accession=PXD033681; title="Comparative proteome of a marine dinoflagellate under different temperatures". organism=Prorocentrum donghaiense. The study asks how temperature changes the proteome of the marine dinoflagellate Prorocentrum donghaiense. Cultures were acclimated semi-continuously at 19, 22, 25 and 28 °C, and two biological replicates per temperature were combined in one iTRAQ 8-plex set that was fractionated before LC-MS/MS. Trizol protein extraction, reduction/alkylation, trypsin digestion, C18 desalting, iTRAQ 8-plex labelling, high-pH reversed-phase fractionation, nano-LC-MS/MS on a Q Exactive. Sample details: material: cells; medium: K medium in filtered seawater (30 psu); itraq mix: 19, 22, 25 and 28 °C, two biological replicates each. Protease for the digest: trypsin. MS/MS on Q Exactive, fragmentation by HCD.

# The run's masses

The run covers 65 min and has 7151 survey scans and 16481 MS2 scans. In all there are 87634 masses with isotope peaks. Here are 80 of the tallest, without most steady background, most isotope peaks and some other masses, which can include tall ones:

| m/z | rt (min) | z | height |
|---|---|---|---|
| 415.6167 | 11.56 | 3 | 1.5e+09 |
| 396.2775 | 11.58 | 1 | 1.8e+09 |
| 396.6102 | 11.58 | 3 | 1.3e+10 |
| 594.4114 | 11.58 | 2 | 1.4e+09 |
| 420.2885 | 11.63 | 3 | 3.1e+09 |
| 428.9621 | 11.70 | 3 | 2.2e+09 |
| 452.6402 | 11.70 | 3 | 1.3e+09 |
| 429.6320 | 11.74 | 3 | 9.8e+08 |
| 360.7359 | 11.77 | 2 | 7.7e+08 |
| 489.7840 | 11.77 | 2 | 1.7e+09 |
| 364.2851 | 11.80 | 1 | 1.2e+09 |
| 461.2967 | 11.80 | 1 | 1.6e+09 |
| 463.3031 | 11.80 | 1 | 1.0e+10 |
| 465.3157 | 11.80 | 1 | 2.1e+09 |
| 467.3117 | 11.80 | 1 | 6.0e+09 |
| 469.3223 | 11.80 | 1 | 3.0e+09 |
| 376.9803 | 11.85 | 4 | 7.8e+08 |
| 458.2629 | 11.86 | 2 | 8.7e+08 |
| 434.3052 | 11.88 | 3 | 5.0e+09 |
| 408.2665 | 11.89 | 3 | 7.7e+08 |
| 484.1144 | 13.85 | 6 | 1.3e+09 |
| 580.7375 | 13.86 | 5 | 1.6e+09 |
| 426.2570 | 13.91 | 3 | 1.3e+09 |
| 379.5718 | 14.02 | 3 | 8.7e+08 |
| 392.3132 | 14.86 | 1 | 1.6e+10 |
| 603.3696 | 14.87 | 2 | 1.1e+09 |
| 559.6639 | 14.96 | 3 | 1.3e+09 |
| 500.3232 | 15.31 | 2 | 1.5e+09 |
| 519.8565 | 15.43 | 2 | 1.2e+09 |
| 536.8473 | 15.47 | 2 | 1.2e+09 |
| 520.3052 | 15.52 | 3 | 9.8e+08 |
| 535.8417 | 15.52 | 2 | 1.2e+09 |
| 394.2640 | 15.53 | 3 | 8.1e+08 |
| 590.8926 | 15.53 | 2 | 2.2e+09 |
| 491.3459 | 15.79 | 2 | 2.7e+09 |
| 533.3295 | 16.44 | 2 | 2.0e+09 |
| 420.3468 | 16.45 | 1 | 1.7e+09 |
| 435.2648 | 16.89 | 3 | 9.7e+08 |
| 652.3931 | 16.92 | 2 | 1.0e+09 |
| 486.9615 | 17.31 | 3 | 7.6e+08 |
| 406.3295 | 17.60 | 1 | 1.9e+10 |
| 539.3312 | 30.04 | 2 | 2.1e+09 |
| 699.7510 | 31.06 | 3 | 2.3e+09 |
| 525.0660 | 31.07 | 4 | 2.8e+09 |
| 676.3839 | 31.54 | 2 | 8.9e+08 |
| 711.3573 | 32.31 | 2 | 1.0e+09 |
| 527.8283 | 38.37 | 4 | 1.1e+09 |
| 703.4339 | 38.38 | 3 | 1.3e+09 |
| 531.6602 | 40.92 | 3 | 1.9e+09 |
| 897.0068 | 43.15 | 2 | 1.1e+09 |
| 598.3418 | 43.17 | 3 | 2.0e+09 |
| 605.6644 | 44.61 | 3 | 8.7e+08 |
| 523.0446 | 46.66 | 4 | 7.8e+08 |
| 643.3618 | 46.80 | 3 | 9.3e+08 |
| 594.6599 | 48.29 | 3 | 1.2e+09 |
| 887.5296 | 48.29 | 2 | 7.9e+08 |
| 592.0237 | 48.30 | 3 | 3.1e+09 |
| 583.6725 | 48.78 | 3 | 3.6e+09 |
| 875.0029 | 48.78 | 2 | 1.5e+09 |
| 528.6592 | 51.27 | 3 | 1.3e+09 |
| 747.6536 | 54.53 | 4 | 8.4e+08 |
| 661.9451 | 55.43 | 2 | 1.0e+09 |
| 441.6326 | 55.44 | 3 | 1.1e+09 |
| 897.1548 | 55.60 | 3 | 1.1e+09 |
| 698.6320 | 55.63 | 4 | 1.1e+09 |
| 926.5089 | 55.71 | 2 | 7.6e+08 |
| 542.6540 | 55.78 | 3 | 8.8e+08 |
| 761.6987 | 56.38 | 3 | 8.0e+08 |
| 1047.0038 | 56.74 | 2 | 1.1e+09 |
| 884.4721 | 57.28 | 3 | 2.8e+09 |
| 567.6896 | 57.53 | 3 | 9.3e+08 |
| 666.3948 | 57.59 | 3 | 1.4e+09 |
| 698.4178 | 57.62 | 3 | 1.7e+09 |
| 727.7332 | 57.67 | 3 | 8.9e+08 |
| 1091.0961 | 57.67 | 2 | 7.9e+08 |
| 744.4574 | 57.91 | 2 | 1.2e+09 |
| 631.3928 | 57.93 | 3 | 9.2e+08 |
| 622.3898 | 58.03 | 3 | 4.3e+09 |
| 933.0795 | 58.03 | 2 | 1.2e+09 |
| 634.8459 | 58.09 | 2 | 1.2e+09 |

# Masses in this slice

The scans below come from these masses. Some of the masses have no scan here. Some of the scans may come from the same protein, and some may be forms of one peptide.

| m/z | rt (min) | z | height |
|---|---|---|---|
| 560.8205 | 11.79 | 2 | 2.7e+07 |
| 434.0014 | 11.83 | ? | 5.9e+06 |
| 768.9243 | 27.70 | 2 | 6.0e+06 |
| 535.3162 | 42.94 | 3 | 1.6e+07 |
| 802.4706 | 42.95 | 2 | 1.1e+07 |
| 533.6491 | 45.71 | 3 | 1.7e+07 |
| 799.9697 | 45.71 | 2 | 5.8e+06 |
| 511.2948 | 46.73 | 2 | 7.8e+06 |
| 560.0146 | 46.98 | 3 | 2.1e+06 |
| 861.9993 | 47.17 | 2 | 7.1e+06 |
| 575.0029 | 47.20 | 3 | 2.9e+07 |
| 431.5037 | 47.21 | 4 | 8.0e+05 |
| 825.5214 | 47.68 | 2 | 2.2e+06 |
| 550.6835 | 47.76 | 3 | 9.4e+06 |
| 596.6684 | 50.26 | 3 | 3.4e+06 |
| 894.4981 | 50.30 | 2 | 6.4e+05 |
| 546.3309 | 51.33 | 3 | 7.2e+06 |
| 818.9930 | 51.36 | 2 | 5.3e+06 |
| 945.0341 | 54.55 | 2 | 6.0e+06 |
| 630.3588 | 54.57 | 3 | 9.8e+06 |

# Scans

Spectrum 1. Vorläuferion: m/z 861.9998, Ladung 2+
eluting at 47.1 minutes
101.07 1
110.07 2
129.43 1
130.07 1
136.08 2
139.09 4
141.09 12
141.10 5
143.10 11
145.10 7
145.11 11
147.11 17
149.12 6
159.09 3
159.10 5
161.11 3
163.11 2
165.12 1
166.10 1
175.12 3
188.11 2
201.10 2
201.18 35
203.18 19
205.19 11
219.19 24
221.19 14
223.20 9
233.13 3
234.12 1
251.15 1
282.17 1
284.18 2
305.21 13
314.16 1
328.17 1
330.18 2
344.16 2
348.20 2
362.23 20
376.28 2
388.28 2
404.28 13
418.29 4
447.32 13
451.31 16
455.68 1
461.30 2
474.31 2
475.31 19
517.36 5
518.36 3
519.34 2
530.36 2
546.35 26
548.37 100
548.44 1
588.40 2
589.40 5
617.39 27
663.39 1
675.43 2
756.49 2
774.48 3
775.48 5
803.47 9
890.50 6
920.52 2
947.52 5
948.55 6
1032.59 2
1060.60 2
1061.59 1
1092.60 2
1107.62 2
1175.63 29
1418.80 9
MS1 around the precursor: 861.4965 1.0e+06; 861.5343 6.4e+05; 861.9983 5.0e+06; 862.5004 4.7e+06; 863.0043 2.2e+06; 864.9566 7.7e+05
Proposed sequence: [iTRAQ8plex]-GLAAWSGLDPK[iTRAQ8plex]
Confidence: very high, 99%
Annotation: y1 (451.31) | y2 (548.37) | y3 (663.39) | y6 (920.52) | b1 (362.23) | b2 (475.31) | b3 (546.35) | b4 (617.39) | b5 (803.47) | b6 (890.50) | b7 (947.52) | b8 (1060.60) | b9 (1175.63) | y2-H2O (530.36) | a2 (447.32) | a3 (518.36) | a4 (589.40) | immonium W (159.09) | cleaved tag (305.21)

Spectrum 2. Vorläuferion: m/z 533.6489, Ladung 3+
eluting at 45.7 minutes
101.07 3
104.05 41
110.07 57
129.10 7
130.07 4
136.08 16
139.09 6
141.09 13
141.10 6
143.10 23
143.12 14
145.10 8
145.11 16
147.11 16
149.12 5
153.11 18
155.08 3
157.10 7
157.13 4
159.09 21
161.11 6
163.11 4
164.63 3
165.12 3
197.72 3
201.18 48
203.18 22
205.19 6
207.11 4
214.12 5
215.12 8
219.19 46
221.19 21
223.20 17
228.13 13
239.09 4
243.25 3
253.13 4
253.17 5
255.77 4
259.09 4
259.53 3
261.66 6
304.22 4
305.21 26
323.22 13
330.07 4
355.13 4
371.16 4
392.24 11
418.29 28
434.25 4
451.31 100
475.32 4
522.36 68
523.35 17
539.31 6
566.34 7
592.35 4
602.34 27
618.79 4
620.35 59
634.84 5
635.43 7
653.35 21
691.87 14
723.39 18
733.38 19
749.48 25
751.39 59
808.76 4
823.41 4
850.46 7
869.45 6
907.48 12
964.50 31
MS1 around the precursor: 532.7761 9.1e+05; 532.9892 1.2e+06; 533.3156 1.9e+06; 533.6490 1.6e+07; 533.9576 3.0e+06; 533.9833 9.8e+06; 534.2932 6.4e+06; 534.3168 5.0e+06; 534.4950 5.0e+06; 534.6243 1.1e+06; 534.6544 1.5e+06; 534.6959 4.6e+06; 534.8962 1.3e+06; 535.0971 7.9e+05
Proposed sequence: [iTRAQ8plex]-LDSMVGGLAK[iTRAQ8plex]
Confidence: very high, 98%
Annotation: y1 (451.31) | y2 (522.36) | y3 (635.43) | y5 (749.48) | b1 (418.29) | b3 (620.35) | b4 (751.39) | b5 (850.46) | b6 (907.48) | b7 (964.50) | y2-NH3(2+) (253.17) | b3-H2O (602.34) | b4-H2O (733.38) | a3 (592.35) | a4 (723.39) | int(VG-CO) (129.10) | int(VG) (157.10) | int(VGG) (214.12) | int(GGL) (228.13) | immonium M (104.05) | cleaved tag (305.21)

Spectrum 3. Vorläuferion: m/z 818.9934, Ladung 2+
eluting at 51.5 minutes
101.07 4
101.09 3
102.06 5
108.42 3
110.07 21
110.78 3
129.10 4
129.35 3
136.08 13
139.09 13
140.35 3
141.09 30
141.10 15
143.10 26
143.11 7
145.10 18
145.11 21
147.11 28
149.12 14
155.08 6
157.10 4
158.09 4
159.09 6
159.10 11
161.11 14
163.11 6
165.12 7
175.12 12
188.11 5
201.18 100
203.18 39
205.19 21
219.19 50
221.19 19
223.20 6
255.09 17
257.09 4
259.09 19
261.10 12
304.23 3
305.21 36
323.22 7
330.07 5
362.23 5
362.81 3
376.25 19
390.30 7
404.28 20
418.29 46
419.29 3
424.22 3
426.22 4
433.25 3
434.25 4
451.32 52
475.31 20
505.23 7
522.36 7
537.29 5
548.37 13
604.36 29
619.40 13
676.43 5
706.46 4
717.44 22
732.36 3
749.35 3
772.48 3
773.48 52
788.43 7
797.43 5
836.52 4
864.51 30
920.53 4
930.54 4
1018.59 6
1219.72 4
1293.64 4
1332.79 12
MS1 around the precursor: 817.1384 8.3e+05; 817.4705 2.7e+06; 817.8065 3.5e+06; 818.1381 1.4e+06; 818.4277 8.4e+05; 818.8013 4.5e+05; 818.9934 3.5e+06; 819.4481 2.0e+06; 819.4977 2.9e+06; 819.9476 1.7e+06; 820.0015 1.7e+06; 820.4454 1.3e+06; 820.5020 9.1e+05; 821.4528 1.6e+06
Proposed sequence: [iTRAQ8plex]-IGELFPGPAK[iTRAQ8plex]
Confidence: very high, 99%
Annotation: y1 (451.32) | y2 (522.36) | y3 (619.40) | y4 (676.43) | y5 (773.48) | y6 (920.53) | y9 (1219.72) | b1 (418.29) | b2 (475.31) | b3 (604.36) | b4 (717.44) | b5 (864.51) | b7 (1018.59) | a1 (390.30) | a5 (836.52) | immonium E (102.06) | cleaved tag (305.21)

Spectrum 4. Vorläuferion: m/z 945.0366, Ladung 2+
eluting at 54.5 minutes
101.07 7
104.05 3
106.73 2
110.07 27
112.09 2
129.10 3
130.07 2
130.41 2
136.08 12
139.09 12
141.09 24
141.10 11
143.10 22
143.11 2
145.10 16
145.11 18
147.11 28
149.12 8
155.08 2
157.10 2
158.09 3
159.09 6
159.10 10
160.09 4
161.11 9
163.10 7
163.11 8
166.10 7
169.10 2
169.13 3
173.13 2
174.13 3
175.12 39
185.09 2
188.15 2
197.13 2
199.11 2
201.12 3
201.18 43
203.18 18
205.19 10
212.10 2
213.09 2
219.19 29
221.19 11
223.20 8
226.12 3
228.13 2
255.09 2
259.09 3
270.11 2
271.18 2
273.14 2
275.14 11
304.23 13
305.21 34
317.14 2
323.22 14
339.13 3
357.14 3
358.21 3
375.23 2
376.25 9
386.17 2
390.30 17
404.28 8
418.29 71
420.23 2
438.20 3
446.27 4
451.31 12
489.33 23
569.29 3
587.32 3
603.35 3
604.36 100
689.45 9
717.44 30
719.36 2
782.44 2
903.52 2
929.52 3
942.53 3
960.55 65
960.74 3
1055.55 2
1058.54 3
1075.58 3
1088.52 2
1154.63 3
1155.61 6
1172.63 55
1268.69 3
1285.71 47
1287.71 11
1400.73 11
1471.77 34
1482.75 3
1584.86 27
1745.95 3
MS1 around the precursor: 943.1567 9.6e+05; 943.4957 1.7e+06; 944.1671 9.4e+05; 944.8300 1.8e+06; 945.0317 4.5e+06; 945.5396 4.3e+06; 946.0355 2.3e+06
Proposed sequence: [iTRAQ8plex]-IADLPDGSVIGTASLR
Confidence: very high, 99%
Annotation: y1 (175.12) | y3 (375.23) | y4 (446.27) | y9 (903.52) | y10 (960.55) | y11 (1075.58) | y14 (1400.73) | y15 (1471.77) | b1 (418.29) | b2 (489.33) | b3 (604.36) | b4 (717.44) | b6 (929.52) | b9 (1172.63) | b10 (1285.71) | y1-NH3 (158.09) | y2-NH3 (271.18) | y3-NH3 (358.21) | y6-NH3 (587.32) | y10-H2O (942.53) | y11-NH3 (1058.54) | y12-NH3 (1155.61) | y13-NH3 (1268.69) | b8-H2O (1055.55) | b9-H2O (1154.63) | a1 (390.30) | a4 (689.45) | int(PD-CO) (185.09) | int(PD) (213.09) | int(PDG) (270.11) | int(GTAS) (317.14) | int(PDGS) (357.14) | immonium R-NH3 (112.09) | cleaved tag (305.21)

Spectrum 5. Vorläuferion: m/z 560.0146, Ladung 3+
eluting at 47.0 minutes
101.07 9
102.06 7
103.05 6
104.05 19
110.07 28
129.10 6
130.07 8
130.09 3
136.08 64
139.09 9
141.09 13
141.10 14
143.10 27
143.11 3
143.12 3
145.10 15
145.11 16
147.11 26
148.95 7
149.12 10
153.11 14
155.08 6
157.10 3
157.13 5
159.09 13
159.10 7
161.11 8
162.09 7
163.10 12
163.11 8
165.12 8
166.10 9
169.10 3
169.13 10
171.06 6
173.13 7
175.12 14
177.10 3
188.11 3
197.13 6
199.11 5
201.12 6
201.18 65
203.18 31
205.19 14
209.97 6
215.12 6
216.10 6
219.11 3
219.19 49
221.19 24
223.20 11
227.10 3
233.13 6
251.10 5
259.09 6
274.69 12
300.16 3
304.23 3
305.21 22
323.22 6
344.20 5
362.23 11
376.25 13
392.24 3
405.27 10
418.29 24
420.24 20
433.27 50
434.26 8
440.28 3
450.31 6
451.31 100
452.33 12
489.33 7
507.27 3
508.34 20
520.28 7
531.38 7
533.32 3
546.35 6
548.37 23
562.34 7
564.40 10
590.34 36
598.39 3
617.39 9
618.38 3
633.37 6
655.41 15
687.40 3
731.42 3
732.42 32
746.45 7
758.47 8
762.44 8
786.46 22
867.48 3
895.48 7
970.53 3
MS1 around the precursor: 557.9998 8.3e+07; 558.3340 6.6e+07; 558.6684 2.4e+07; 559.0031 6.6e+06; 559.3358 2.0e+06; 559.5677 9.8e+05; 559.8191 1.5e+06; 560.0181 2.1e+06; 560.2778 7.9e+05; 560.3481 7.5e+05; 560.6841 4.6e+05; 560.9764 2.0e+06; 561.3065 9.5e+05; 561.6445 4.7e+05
Proposed sequence: [iTRAQ8plex]-ALGAASSLGPPK[iTRAQ8plex] via the M+1 peak
Confidence: very low, 30%
Annotation: y1 (451.31) | y2 (548.37) | y2(2+) (274.69) | b1 (376.25) | b2 (489.33) | b3 (546.35) | b4 (617.39) | cleaved tag (305.21)

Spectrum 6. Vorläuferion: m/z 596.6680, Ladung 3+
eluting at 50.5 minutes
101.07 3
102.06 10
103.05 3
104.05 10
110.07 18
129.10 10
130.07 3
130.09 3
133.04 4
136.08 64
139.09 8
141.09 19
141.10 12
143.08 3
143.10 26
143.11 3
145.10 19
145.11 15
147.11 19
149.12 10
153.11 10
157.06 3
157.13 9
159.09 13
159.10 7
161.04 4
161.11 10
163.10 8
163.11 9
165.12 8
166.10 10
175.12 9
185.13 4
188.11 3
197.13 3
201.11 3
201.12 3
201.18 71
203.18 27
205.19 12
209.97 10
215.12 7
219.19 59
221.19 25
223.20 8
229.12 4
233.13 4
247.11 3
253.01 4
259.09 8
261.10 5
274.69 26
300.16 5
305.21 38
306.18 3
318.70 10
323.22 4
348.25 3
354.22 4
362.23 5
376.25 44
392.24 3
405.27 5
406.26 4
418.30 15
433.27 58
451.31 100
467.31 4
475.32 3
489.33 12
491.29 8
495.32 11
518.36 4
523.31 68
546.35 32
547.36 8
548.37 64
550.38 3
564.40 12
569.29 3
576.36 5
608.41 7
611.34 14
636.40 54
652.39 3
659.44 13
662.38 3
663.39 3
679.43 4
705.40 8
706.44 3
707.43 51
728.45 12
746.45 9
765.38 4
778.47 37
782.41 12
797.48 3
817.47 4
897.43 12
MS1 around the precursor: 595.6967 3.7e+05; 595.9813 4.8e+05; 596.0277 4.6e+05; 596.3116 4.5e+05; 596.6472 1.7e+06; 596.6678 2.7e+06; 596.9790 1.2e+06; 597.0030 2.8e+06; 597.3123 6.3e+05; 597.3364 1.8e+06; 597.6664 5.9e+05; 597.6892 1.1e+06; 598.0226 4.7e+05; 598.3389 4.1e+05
Proposed sequence: [iTRAQ8plex]-AFLAALDGNC[Carbamidomethyl]K[iTRAQ8plex]
Confidence: very high, 99%
Annotation: y1 (451.31) | y2 (611.34) | y2(2+) (306.18) | y4 (782.41) | y5 (897.43) | b1 (376.25) | b2 (523.31) | b3 (636.40) | b4 (707.43) | b5 (778.47) | y4-NH3 (765.38) | a1 (348.25) | a2 (495.32) | a3 (608.41) | immonium C(cam) (133.04) | cleaved tag (305.21)

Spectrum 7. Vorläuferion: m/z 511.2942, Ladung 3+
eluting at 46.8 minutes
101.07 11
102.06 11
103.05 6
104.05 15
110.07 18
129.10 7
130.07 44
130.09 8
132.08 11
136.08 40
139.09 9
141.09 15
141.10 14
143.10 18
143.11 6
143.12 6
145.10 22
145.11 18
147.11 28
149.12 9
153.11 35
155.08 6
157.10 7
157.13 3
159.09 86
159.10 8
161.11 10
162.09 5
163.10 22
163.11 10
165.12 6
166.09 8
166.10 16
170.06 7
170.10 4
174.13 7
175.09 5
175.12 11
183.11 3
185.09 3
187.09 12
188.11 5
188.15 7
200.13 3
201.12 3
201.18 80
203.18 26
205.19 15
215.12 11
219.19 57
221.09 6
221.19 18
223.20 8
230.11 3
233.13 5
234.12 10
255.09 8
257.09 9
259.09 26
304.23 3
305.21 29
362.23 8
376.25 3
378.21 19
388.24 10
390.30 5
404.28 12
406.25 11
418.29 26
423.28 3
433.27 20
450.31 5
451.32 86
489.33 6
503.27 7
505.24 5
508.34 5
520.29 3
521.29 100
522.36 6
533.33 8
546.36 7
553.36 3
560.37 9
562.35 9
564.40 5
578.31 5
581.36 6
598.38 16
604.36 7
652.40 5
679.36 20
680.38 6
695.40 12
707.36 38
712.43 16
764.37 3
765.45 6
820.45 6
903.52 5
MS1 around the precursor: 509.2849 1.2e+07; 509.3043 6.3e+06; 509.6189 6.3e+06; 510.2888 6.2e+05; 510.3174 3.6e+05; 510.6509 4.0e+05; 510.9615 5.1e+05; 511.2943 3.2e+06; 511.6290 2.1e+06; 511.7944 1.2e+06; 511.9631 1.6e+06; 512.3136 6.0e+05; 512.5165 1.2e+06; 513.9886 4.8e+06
Proposed sequence: [iTRAQ8plex]-TDWINFK[iTRAQ8plex]
Confidence: high, 90%
Annotation: y1 (451.32) | y2 (598.38) | y3 (712.43) | b1 (406.25) | b2 (521.29) | b3 (707.36) | b4 (820.45) | y2-NH3 (581.36) | y3-NH3 (695.40) | b2-H2O (503.27) | a3 (679.36) | immonium W (159.09) | cleaved tag (305.21)

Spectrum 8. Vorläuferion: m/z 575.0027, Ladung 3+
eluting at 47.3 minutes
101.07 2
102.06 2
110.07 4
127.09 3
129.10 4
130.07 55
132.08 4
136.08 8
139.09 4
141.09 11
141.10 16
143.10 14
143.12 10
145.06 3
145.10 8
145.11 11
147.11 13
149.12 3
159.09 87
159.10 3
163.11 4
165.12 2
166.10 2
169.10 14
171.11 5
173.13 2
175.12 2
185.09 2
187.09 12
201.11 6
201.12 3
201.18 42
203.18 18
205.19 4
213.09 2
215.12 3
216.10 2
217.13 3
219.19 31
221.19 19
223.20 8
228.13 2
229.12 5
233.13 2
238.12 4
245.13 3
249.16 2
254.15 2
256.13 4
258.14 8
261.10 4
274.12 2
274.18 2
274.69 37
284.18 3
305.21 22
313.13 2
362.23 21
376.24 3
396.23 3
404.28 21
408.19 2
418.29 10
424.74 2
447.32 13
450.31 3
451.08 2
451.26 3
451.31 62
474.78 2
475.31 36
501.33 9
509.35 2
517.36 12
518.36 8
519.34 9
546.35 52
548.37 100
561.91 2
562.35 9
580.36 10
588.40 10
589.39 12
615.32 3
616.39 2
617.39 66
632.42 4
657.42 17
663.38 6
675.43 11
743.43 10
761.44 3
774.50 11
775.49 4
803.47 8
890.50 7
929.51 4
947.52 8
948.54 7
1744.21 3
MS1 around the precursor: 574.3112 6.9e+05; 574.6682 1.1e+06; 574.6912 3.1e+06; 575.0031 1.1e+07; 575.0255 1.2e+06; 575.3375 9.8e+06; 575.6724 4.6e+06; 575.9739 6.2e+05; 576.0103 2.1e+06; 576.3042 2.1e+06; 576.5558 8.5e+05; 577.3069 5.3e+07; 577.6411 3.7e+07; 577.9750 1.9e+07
Same neutral mass as scan 1, at another charge and at about the same time. The peaks in common include that scan's b2, b3, b4, b5, b6, b7, y1 and y2.
Proposed sequence: [iTRAQ8plex]-GLAAWSGLDPK[iTRAQ8plex]
Confidence: very high, 99%
Annotation: y1 (451.31) | y2 (548.37) | y2(2+) (274.69) | b1 (362.23) | b2 (475.31) | b3 (546.35) | b4 (617.39) | b5 (803.47) | b6 (890.50) | b7 (947.52) | b7-H2O (929.51) | a2 (447.32) | a3 (518.36) | a4 (589.39) | int(GL-CO) (143.12) | int(SG) (145.06) | int(GL) (171.11) | int(DP-CO) (185.09) | int(DP) (213.09) | int(SGL) (258.14) | int(WS) (274.12) | immonium W (159.09) | cleaved tag (305.21)

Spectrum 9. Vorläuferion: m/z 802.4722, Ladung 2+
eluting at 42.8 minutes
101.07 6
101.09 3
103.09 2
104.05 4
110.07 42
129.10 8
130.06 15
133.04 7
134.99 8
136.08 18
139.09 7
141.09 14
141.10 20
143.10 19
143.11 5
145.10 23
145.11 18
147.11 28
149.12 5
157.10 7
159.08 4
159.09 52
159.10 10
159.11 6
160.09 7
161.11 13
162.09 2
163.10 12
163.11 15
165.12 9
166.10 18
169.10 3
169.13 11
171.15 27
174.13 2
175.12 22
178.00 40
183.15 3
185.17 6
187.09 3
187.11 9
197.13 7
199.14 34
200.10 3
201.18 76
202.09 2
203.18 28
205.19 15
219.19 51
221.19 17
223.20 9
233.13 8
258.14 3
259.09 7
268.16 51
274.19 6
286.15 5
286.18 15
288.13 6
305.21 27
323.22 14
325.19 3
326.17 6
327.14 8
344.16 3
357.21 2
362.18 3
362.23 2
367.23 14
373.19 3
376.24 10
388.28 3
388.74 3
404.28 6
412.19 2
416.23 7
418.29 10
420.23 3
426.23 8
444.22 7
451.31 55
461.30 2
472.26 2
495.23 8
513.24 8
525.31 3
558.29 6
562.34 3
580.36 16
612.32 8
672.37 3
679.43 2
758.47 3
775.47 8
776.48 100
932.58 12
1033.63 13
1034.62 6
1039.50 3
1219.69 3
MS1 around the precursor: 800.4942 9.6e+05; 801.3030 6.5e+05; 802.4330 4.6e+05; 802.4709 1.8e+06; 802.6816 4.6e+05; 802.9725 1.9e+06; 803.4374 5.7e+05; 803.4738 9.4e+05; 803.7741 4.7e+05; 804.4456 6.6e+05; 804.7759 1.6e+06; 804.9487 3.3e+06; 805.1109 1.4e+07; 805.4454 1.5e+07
Proposed sequence: VVSVWTGVPVEK[iTRAQ8plex]
Confidence: very high, 99%
Annotation: y1 (451.31) | y2 (580.36) | y3 (679.43) | y4 (776.48) | y6 (932.58) | y7 (1033.63) | y8 (1219.69) | b2 (199.14) | b3 (286.18) | b6 (672.37) | y2-H2O (562.34) | y4-H2O (758.47) | b3-H2O (268.16) | b4-H2O (367.23) | a2 (171.15) | int(TGV) (258.14) | int(PVE) (326.17) | int(SVW) (373.19) | int(VWTG) (444.22) | immonium W (159.09) | cleaved tag (305.21)

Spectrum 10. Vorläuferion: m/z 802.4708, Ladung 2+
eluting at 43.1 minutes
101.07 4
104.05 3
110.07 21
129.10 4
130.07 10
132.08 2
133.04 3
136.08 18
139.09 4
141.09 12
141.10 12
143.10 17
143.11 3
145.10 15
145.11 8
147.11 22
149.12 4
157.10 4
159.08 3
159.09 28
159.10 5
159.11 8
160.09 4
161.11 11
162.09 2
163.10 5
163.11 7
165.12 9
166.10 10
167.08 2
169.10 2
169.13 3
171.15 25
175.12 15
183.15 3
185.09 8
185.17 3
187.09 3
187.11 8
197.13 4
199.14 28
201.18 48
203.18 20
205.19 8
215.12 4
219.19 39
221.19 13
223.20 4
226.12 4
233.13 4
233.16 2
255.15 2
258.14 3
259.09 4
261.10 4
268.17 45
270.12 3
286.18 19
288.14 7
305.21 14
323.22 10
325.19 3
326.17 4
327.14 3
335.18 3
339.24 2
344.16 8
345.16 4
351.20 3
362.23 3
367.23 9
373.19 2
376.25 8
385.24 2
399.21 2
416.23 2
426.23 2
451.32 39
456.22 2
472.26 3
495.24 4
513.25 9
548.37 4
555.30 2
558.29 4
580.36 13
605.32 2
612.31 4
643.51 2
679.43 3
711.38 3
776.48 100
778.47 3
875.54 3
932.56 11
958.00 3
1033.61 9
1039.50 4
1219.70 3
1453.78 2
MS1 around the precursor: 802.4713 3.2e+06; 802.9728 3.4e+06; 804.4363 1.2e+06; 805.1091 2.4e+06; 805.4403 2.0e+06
Same precursor as scan 9 and at about the same time. The peaks in common include scan 9's b3, y1, y2, y3, y4, y6, y7 and y8.
Proposed sequence: VVSVWTGVPVEK[iTRAQ8plex]
Confidence: very high, 99%
Annotation: y1 (451.32) | y2 (580.36) | y3 (679.43) | y4 (776.48) | y5 (875.54) | y6 (932.56) | y7 (1033.61) | y8 (1219.70) | b2 (199.14) | b3 (286.18) | b4 (385.24) | b3-H2O (268.17) | b4-H2O (367.23) | b7-H2O (711.38) | a2 (171.15) | int(TGV) (258.14) | int(PVE) (326.17) | int(WTG) (345.16) | int(SVW) (373.19) | immonium W (159.09) | cleaved tag (305.21)

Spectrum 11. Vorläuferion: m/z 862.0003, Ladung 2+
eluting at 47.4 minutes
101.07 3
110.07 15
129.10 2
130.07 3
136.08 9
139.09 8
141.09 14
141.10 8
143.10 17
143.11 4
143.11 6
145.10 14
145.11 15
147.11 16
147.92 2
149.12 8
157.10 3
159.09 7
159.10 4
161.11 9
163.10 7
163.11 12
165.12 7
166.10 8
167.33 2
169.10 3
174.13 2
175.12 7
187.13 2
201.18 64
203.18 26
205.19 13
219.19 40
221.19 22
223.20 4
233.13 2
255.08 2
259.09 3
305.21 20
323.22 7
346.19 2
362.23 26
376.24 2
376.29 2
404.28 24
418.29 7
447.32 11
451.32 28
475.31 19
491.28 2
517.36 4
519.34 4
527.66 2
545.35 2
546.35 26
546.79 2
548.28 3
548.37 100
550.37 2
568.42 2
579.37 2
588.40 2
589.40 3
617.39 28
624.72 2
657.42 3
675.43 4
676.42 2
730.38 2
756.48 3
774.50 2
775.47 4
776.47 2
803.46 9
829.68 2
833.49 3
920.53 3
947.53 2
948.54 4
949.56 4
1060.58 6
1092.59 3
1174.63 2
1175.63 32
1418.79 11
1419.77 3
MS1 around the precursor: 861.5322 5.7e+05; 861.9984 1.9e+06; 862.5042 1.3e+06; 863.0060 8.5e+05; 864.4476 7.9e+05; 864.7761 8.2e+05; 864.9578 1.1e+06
The same neutral mass as scan 8, in a different charge state and at about the same time. Shared peaks include that scan's b1, b2, b3, b4, b5, b7, y1 and y2.
Proposed sequence: [iTRAQ8plex]-GLAAWSGLDPK[iTRAQ8plex]
Confidence: very high, 99%
Annotation: y1 (451.32) | y2 (548.37) | y4 (776.47) | y5 (833.49) | y6 (920.53) | b1 (362.23) | b2 (475.31) | b3 (546.35) | b4 (617.39) | b5 (803.46) | b7 (947.53) | b9 (1175.63) | a2 (447.32) | a4 (589.40) | a5 (775.47) | immonium W (159.09) | cleaved tag (305.21)

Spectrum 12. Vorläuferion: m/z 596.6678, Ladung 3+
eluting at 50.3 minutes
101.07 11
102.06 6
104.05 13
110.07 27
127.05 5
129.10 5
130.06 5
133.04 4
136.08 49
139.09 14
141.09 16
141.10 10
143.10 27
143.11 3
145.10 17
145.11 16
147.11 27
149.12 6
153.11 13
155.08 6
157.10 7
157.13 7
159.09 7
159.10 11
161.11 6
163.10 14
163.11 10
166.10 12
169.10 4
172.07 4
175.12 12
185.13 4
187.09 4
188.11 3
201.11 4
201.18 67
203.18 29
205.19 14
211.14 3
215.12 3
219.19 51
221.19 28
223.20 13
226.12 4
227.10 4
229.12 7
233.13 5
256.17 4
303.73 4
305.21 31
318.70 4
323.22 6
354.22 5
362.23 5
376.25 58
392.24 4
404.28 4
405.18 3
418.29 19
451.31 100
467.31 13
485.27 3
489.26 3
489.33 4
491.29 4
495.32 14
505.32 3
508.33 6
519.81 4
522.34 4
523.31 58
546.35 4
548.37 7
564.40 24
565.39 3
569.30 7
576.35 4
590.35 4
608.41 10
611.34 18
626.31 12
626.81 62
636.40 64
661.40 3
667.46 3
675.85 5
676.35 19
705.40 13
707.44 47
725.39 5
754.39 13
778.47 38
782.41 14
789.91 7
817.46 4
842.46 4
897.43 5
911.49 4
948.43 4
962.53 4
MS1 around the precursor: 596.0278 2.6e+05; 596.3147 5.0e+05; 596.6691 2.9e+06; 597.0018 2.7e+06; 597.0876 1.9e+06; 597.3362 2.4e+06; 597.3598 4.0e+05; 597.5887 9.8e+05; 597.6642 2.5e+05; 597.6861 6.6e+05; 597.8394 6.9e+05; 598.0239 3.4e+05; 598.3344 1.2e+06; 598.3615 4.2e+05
The same precursor as scan 6 and at about the same time. The peaks in common include scan 6's b2, b3, b4, b5, y1, y2, y4 and y5.
Proposed sequence: [iTRAQ8plex]-AFLAALDGNC[Carbamidomethyl]K[iTRAQ8plex]
Confidence: very high, 99%
Annotation: y1 (451.31) | y2 (611.34) | y3 (725.39) | y4 (782.41) | y5 (897.43) | b1 (376.25) | b2 (523.31) | b3 (636.40) | b4 (707.44) | b5 (778.47) | a2 (495.32) | a3 (608.41) | int(LAA) (256.17) | immonium C(cam) (133.04) | cleaved tag (305.21)

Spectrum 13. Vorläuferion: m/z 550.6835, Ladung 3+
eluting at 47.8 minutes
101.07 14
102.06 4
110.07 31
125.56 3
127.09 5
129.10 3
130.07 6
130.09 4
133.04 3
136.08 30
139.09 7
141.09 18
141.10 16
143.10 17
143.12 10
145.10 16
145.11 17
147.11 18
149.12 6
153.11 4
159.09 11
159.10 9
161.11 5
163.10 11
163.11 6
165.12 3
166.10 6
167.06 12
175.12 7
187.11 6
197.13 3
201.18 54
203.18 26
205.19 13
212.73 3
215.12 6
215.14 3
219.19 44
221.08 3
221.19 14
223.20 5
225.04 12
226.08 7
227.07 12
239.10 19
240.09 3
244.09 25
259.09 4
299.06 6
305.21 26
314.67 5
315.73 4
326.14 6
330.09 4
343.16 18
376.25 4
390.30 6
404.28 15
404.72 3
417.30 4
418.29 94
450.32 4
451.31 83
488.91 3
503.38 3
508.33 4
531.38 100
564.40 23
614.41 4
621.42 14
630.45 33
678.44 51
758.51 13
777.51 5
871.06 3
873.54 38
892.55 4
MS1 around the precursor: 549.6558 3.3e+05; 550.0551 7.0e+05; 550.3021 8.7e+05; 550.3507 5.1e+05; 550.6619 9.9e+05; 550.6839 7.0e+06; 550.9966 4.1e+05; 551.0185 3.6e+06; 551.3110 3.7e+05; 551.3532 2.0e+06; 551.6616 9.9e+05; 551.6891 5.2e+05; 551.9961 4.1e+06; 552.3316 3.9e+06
Proposed sequence: [iTRAQ8plex]-LLVQDVGGIK[iTRAQ8plex]
Confidence: very high, 99%
Annotation: y1 (451.31) | y2 (564.40) | y3 (621.42) | y4 (678.44) | y5 (777.51) | y6 (892.55) | b1 (418.29) | b2 (531.38) | b3 (630.45) | b4 (758.51) | b5 (873.54) | a1 (390.30) | a2 (503.38) | int(QD) (244.09) | int(VQD) (343.16) | immonium Q (101.07) | cleaved tag (305.21)

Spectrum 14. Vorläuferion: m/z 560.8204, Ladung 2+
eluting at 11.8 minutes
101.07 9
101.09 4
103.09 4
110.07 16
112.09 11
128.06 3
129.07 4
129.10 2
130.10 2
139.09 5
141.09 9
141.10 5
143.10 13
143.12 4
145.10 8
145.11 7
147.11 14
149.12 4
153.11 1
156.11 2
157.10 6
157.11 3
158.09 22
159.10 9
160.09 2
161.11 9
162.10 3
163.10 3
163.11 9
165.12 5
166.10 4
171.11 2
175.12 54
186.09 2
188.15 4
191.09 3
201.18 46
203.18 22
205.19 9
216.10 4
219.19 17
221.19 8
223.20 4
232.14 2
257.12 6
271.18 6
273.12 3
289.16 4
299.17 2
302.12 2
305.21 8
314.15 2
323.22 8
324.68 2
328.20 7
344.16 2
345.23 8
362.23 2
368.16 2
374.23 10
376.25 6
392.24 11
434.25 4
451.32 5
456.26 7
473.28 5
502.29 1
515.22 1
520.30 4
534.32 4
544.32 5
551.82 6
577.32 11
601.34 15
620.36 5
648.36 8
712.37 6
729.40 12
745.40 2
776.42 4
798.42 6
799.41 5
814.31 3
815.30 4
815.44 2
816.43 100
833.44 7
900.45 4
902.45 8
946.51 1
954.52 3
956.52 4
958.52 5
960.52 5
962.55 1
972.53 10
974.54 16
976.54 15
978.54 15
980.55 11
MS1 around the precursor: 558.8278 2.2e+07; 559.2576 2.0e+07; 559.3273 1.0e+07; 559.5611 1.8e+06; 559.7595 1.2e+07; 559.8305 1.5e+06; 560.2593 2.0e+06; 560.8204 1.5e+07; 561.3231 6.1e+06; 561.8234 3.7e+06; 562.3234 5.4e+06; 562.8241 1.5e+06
Proposed sequence: [iTRAQ8plex]-SQGAQGLR
Confidence: very high, 99%
Annotation: y1 (175.12) | y3 (345.23) | y4 (473.28) | y5 (544.32) | y6 (601.34) | y7 (729.40) | b1 (392.24) | b2 (520.30) | b3 (577.32) | b4 (648.36) | b5 (776.42) | b6 (833.44) | b7 (946.51) | y1-H2O (157.11) | y1-NH3 (158.09) | y2-NH3 (271.18) | y3-NH3 (328.20) | y4-NH3 (456.26) | y7-NH3 (712.37) | b2-H2O (502.29) | b6-H2O (815.44) | p-H2O(2+) (551.82) | int(QGA) (257.12) | int(QGL) (299.17) | int(GAQG) (314.15) | immonium Q (101.07) | immonium R-NH3 (112.09)

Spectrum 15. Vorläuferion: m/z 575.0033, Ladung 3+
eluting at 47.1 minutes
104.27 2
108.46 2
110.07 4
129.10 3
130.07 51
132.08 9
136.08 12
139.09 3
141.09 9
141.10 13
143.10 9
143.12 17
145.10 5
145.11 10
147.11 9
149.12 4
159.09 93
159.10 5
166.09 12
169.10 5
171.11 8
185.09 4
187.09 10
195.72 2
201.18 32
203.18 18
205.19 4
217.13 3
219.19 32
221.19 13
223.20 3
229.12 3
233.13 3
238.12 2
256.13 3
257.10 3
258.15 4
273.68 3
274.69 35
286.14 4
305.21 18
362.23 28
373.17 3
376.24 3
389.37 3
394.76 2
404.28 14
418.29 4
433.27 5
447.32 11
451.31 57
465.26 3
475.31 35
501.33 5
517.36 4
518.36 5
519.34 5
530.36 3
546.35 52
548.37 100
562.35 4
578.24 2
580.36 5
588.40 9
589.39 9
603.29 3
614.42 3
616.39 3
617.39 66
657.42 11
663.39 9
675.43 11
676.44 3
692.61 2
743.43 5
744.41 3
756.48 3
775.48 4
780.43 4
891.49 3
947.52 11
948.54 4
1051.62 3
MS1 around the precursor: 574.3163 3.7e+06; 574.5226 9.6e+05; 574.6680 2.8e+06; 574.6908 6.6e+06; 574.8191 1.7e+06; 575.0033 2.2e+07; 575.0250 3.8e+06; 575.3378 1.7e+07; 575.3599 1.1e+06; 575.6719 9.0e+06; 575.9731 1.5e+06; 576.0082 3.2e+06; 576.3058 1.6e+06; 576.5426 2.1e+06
Same precursor as scan 8 and at about the same time. The peaks in common include that scan's b1, b2, b3, b4, b7, y1, y2 and y2(2+).
Proposed sequence: [iTRAQ8plex]-GLAAWSGLDPK[iTRAQ8plex]
Confidence: very high, 99%
Annotation: y1 (451.31) | y2 (548.37) | y2(2+) (274.69) | y3 (663.39) | b1 (362.23) | b2 (475.31) | b3 (546.35) | b4 (617.39) | b7 (947.52) | y2-H2O (530.36) | a2 (447.32) | a3 (518.36) | a4 (589.39) | int(GL-CO) (143.12) | int(GL) (171.11) | int(LD) (229.12) | int(SGL) (258.15) | int(GLD) (286.14) | int(SGLD) (373.17) | immonium W (159.09)

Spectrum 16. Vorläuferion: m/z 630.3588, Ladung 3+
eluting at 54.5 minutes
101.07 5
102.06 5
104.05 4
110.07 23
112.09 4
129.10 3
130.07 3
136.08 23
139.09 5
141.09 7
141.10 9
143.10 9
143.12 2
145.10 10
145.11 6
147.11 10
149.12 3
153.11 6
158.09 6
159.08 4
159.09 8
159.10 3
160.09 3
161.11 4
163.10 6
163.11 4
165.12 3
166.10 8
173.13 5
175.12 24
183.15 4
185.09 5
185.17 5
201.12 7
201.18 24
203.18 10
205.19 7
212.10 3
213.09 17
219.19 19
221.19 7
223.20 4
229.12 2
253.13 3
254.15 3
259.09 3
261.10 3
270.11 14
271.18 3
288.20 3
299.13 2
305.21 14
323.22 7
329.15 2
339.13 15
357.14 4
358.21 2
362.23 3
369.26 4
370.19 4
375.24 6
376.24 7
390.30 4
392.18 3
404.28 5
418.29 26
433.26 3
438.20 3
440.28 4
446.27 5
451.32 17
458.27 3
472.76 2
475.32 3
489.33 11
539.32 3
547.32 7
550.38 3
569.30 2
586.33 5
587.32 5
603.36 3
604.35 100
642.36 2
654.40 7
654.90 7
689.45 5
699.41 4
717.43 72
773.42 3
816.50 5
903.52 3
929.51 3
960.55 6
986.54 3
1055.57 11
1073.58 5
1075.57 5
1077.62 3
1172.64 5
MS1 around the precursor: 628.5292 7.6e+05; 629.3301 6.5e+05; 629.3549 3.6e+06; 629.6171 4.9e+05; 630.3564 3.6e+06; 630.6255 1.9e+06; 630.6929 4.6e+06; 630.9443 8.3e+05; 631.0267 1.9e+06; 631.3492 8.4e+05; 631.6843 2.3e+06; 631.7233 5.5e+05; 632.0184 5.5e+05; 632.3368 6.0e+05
The same neutral mass as scan 4, at another charge and at about the same time. Shared peaks include that scan's b6, b9, y1, y3, y4, y9, y10 and y11.
Proposed sequence: [iTRAQ8plex]-IADLPDGSVIGTASLR
Confidence: very high, 99%
Annotation: y1 (175.12) | y2 (288.20) | y3 (375.24) | y4 (446.27) | y5 (547.32) | y8 (816.50) | y9 (903.52) | y10 (960.55) | y11 (1075.57) | b1 (418.29) | b2 (489.33) | b3 (604.35) | b4 (717.43) | b6 (929.51) | b7 (986.54) | b8 (1073.58) | b9 (1172.64) | y1-NH3 (158.09) | y2-NH3 (271.18) | y3-NH3 (358.21) | y6-H2O (586.33) | y6-NH3 (587.32) | y7-H2O (699.41) | b8-H2O (1055.57) | a1 (390.30) | int(GT) (159.08) | int(SL-CO) (173.13) | int(PD-CO) (185.09) | int(SL) (201.12) | int(PD) (213.09) | int(DL) (229.12) | int(PDG) (270.11) | int(PDGS) (357.14) | immonium R-NH3 (112.09)

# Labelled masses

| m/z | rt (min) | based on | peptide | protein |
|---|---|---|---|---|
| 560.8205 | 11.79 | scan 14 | [iTRAQ8plex]-SQGAQGLR | Uncharacterized protein (A0ABN9YA23) |
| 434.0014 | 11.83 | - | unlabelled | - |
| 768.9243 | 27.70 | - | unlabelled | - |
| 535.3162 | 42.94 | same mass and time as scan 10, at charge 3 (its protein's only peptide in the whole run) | VVSVWTGVPVEK[iTRAQ8plex] | Uncharacterized protein (A0ABN9QL59) (rests on one peptide) |
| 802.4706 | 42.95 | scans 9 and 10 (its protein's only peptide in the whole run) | VVSVWTGVPVEK[iTRAQ8plex] | Uncharacterized protein (A0ABN9QL59) (rests on one peptide) |
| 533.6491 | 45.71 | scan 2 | [iTRAQ8plex]-LDSMVGGLAK[iTRAQ8plex] | Magnesium-protoporphyrin IX methyltransferase C-terminal domain-containing protein (A0ABN9XNG1) |
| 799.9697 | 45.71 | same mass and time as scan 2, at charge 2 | [iTRAQ8plex]-LDSMVGGLAK[iTRAQ8plex] | Magnesium-protoporphyrin IX methyltransferase C-terminal domain-containing protein (A0ABN9XNG1) |
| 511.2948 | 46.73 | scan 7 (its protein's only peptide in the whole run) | [iTRAQ8plex]-TDWINFK[iTRAQ8plex] | Uncharacterized protein (A0ABN9XMY8) (rests on one peptide) |
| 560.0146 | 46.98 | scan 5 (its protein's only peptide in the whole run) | [iTRAQ8plex]-ALGAASSLGPPK[iTRAQ8plex] via the M+1 peak (only a guess) | Phospholipase/carboxylesterase/thioesterase domain-containing protein (A0ABN9Q3E3), if the peptide is right (rests on one peptide) |
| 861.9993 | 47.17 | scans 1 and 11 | [iTRAQ8plex]-GLAAWSGLDPK[iTRAQ8plex] | Uncharacterized protein (A0ABN9YA23) |
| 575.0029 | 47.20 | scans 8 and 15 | [iTRAQ8plex]-GLAAWSGLDPK[iTRAQ8plex] | Uncharacterized protein (A0ABN9YA23) |
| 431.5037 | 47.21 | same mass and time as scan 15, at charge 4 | [iTRAQ8plex]-GLAAWSGLDPK[iTRAQ8plex] | Uncharacterized protein (A0ABN9YA23) |
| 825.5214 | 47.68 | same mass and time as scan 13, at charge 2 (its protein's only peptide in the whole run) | [iTRAQ8plex]-LLVQDVGGIK[iTRAQ8plex] | HECT-type E3 ubiquitin transferase (A0ABN9TGB1) (rests on one peptide) |
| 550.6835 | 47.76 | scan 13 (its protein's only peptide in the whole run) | [iTRAQ8plex]-LLVQDVGGIK[iTRAQ8plex] | HECT-type E3 ubiquitin transferase (A0ABN9TGB1) (rests on one peptide) |
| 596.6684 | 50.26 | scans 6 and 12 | [iTRAQ8plex]-AFLAALDGNC[Carbamidomethyl]K[iTRAQ8plex] | hydroxymethylbilane synthase (A0ABN9RB04) |
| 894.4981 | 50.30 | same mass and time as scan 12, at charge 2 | [iTRAQ8plex]-AFLAALDGNC[Carbamidomethyl]K[iTRAQ8plex] | hydroxymethylbilane synthase (A0ABN9RB04) |
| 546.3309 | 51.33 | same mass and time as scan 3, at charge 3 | [iTRAQ8plex]-IGELFPGPAK[iTRAQ8plex] | Magnesium-protoporphyrin IX methyltransferase C-terminal domain-containing protein (A0ABN9XNG1) |
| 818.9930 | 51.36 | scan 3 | [iTRAQ8plex]-IGELFPGPAK[iTRAQ8plex] | Magnesium-protoporphyrin IX methyltransferase C-terminal domain-containing protein (A0ABN9XNG1) |
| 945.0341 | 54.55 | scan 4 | [iTRAQ8plex]-IADLPDGSVIGTASLR | hydroxymethylbilane synthase (A0ABN9RB04) |
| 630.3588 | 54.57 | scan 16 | [iTRAQ8plex]-IADLPDGSVIGTASLR | hydroxymethylbilane synthase (A0ABN9RB04) |

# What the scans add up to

- Scans 1, 8, 11, 14 and 15: 2 peptides of Uncharacterized protein (PCOR1329_LOCUS83085, A0ABN9YA23, Prorocentrum cordatum). These scans cover residues 592-599 and 693-703 of its 774 residues.
- Scans 2 and 3: 2 peptides of Magnesium-protoporphyrin IX methyltransferase C-terminal domain-containing protein (PCOR1329_LOCUS77343, A0ABN9XNG1, Prorocentrum cordatum). These scans cover residues 63-72 and 95-104 of its 151 residues.
- Scans 4, 6, 12 and 16: 2 peptides of hydroxymethylbilane synthase (PCOR1329_LOCUS19190, A0ABN9RB04, Prorocentrum cordatum). These scans cover residues 249-264 and 2741-2751 of its 2833 residues.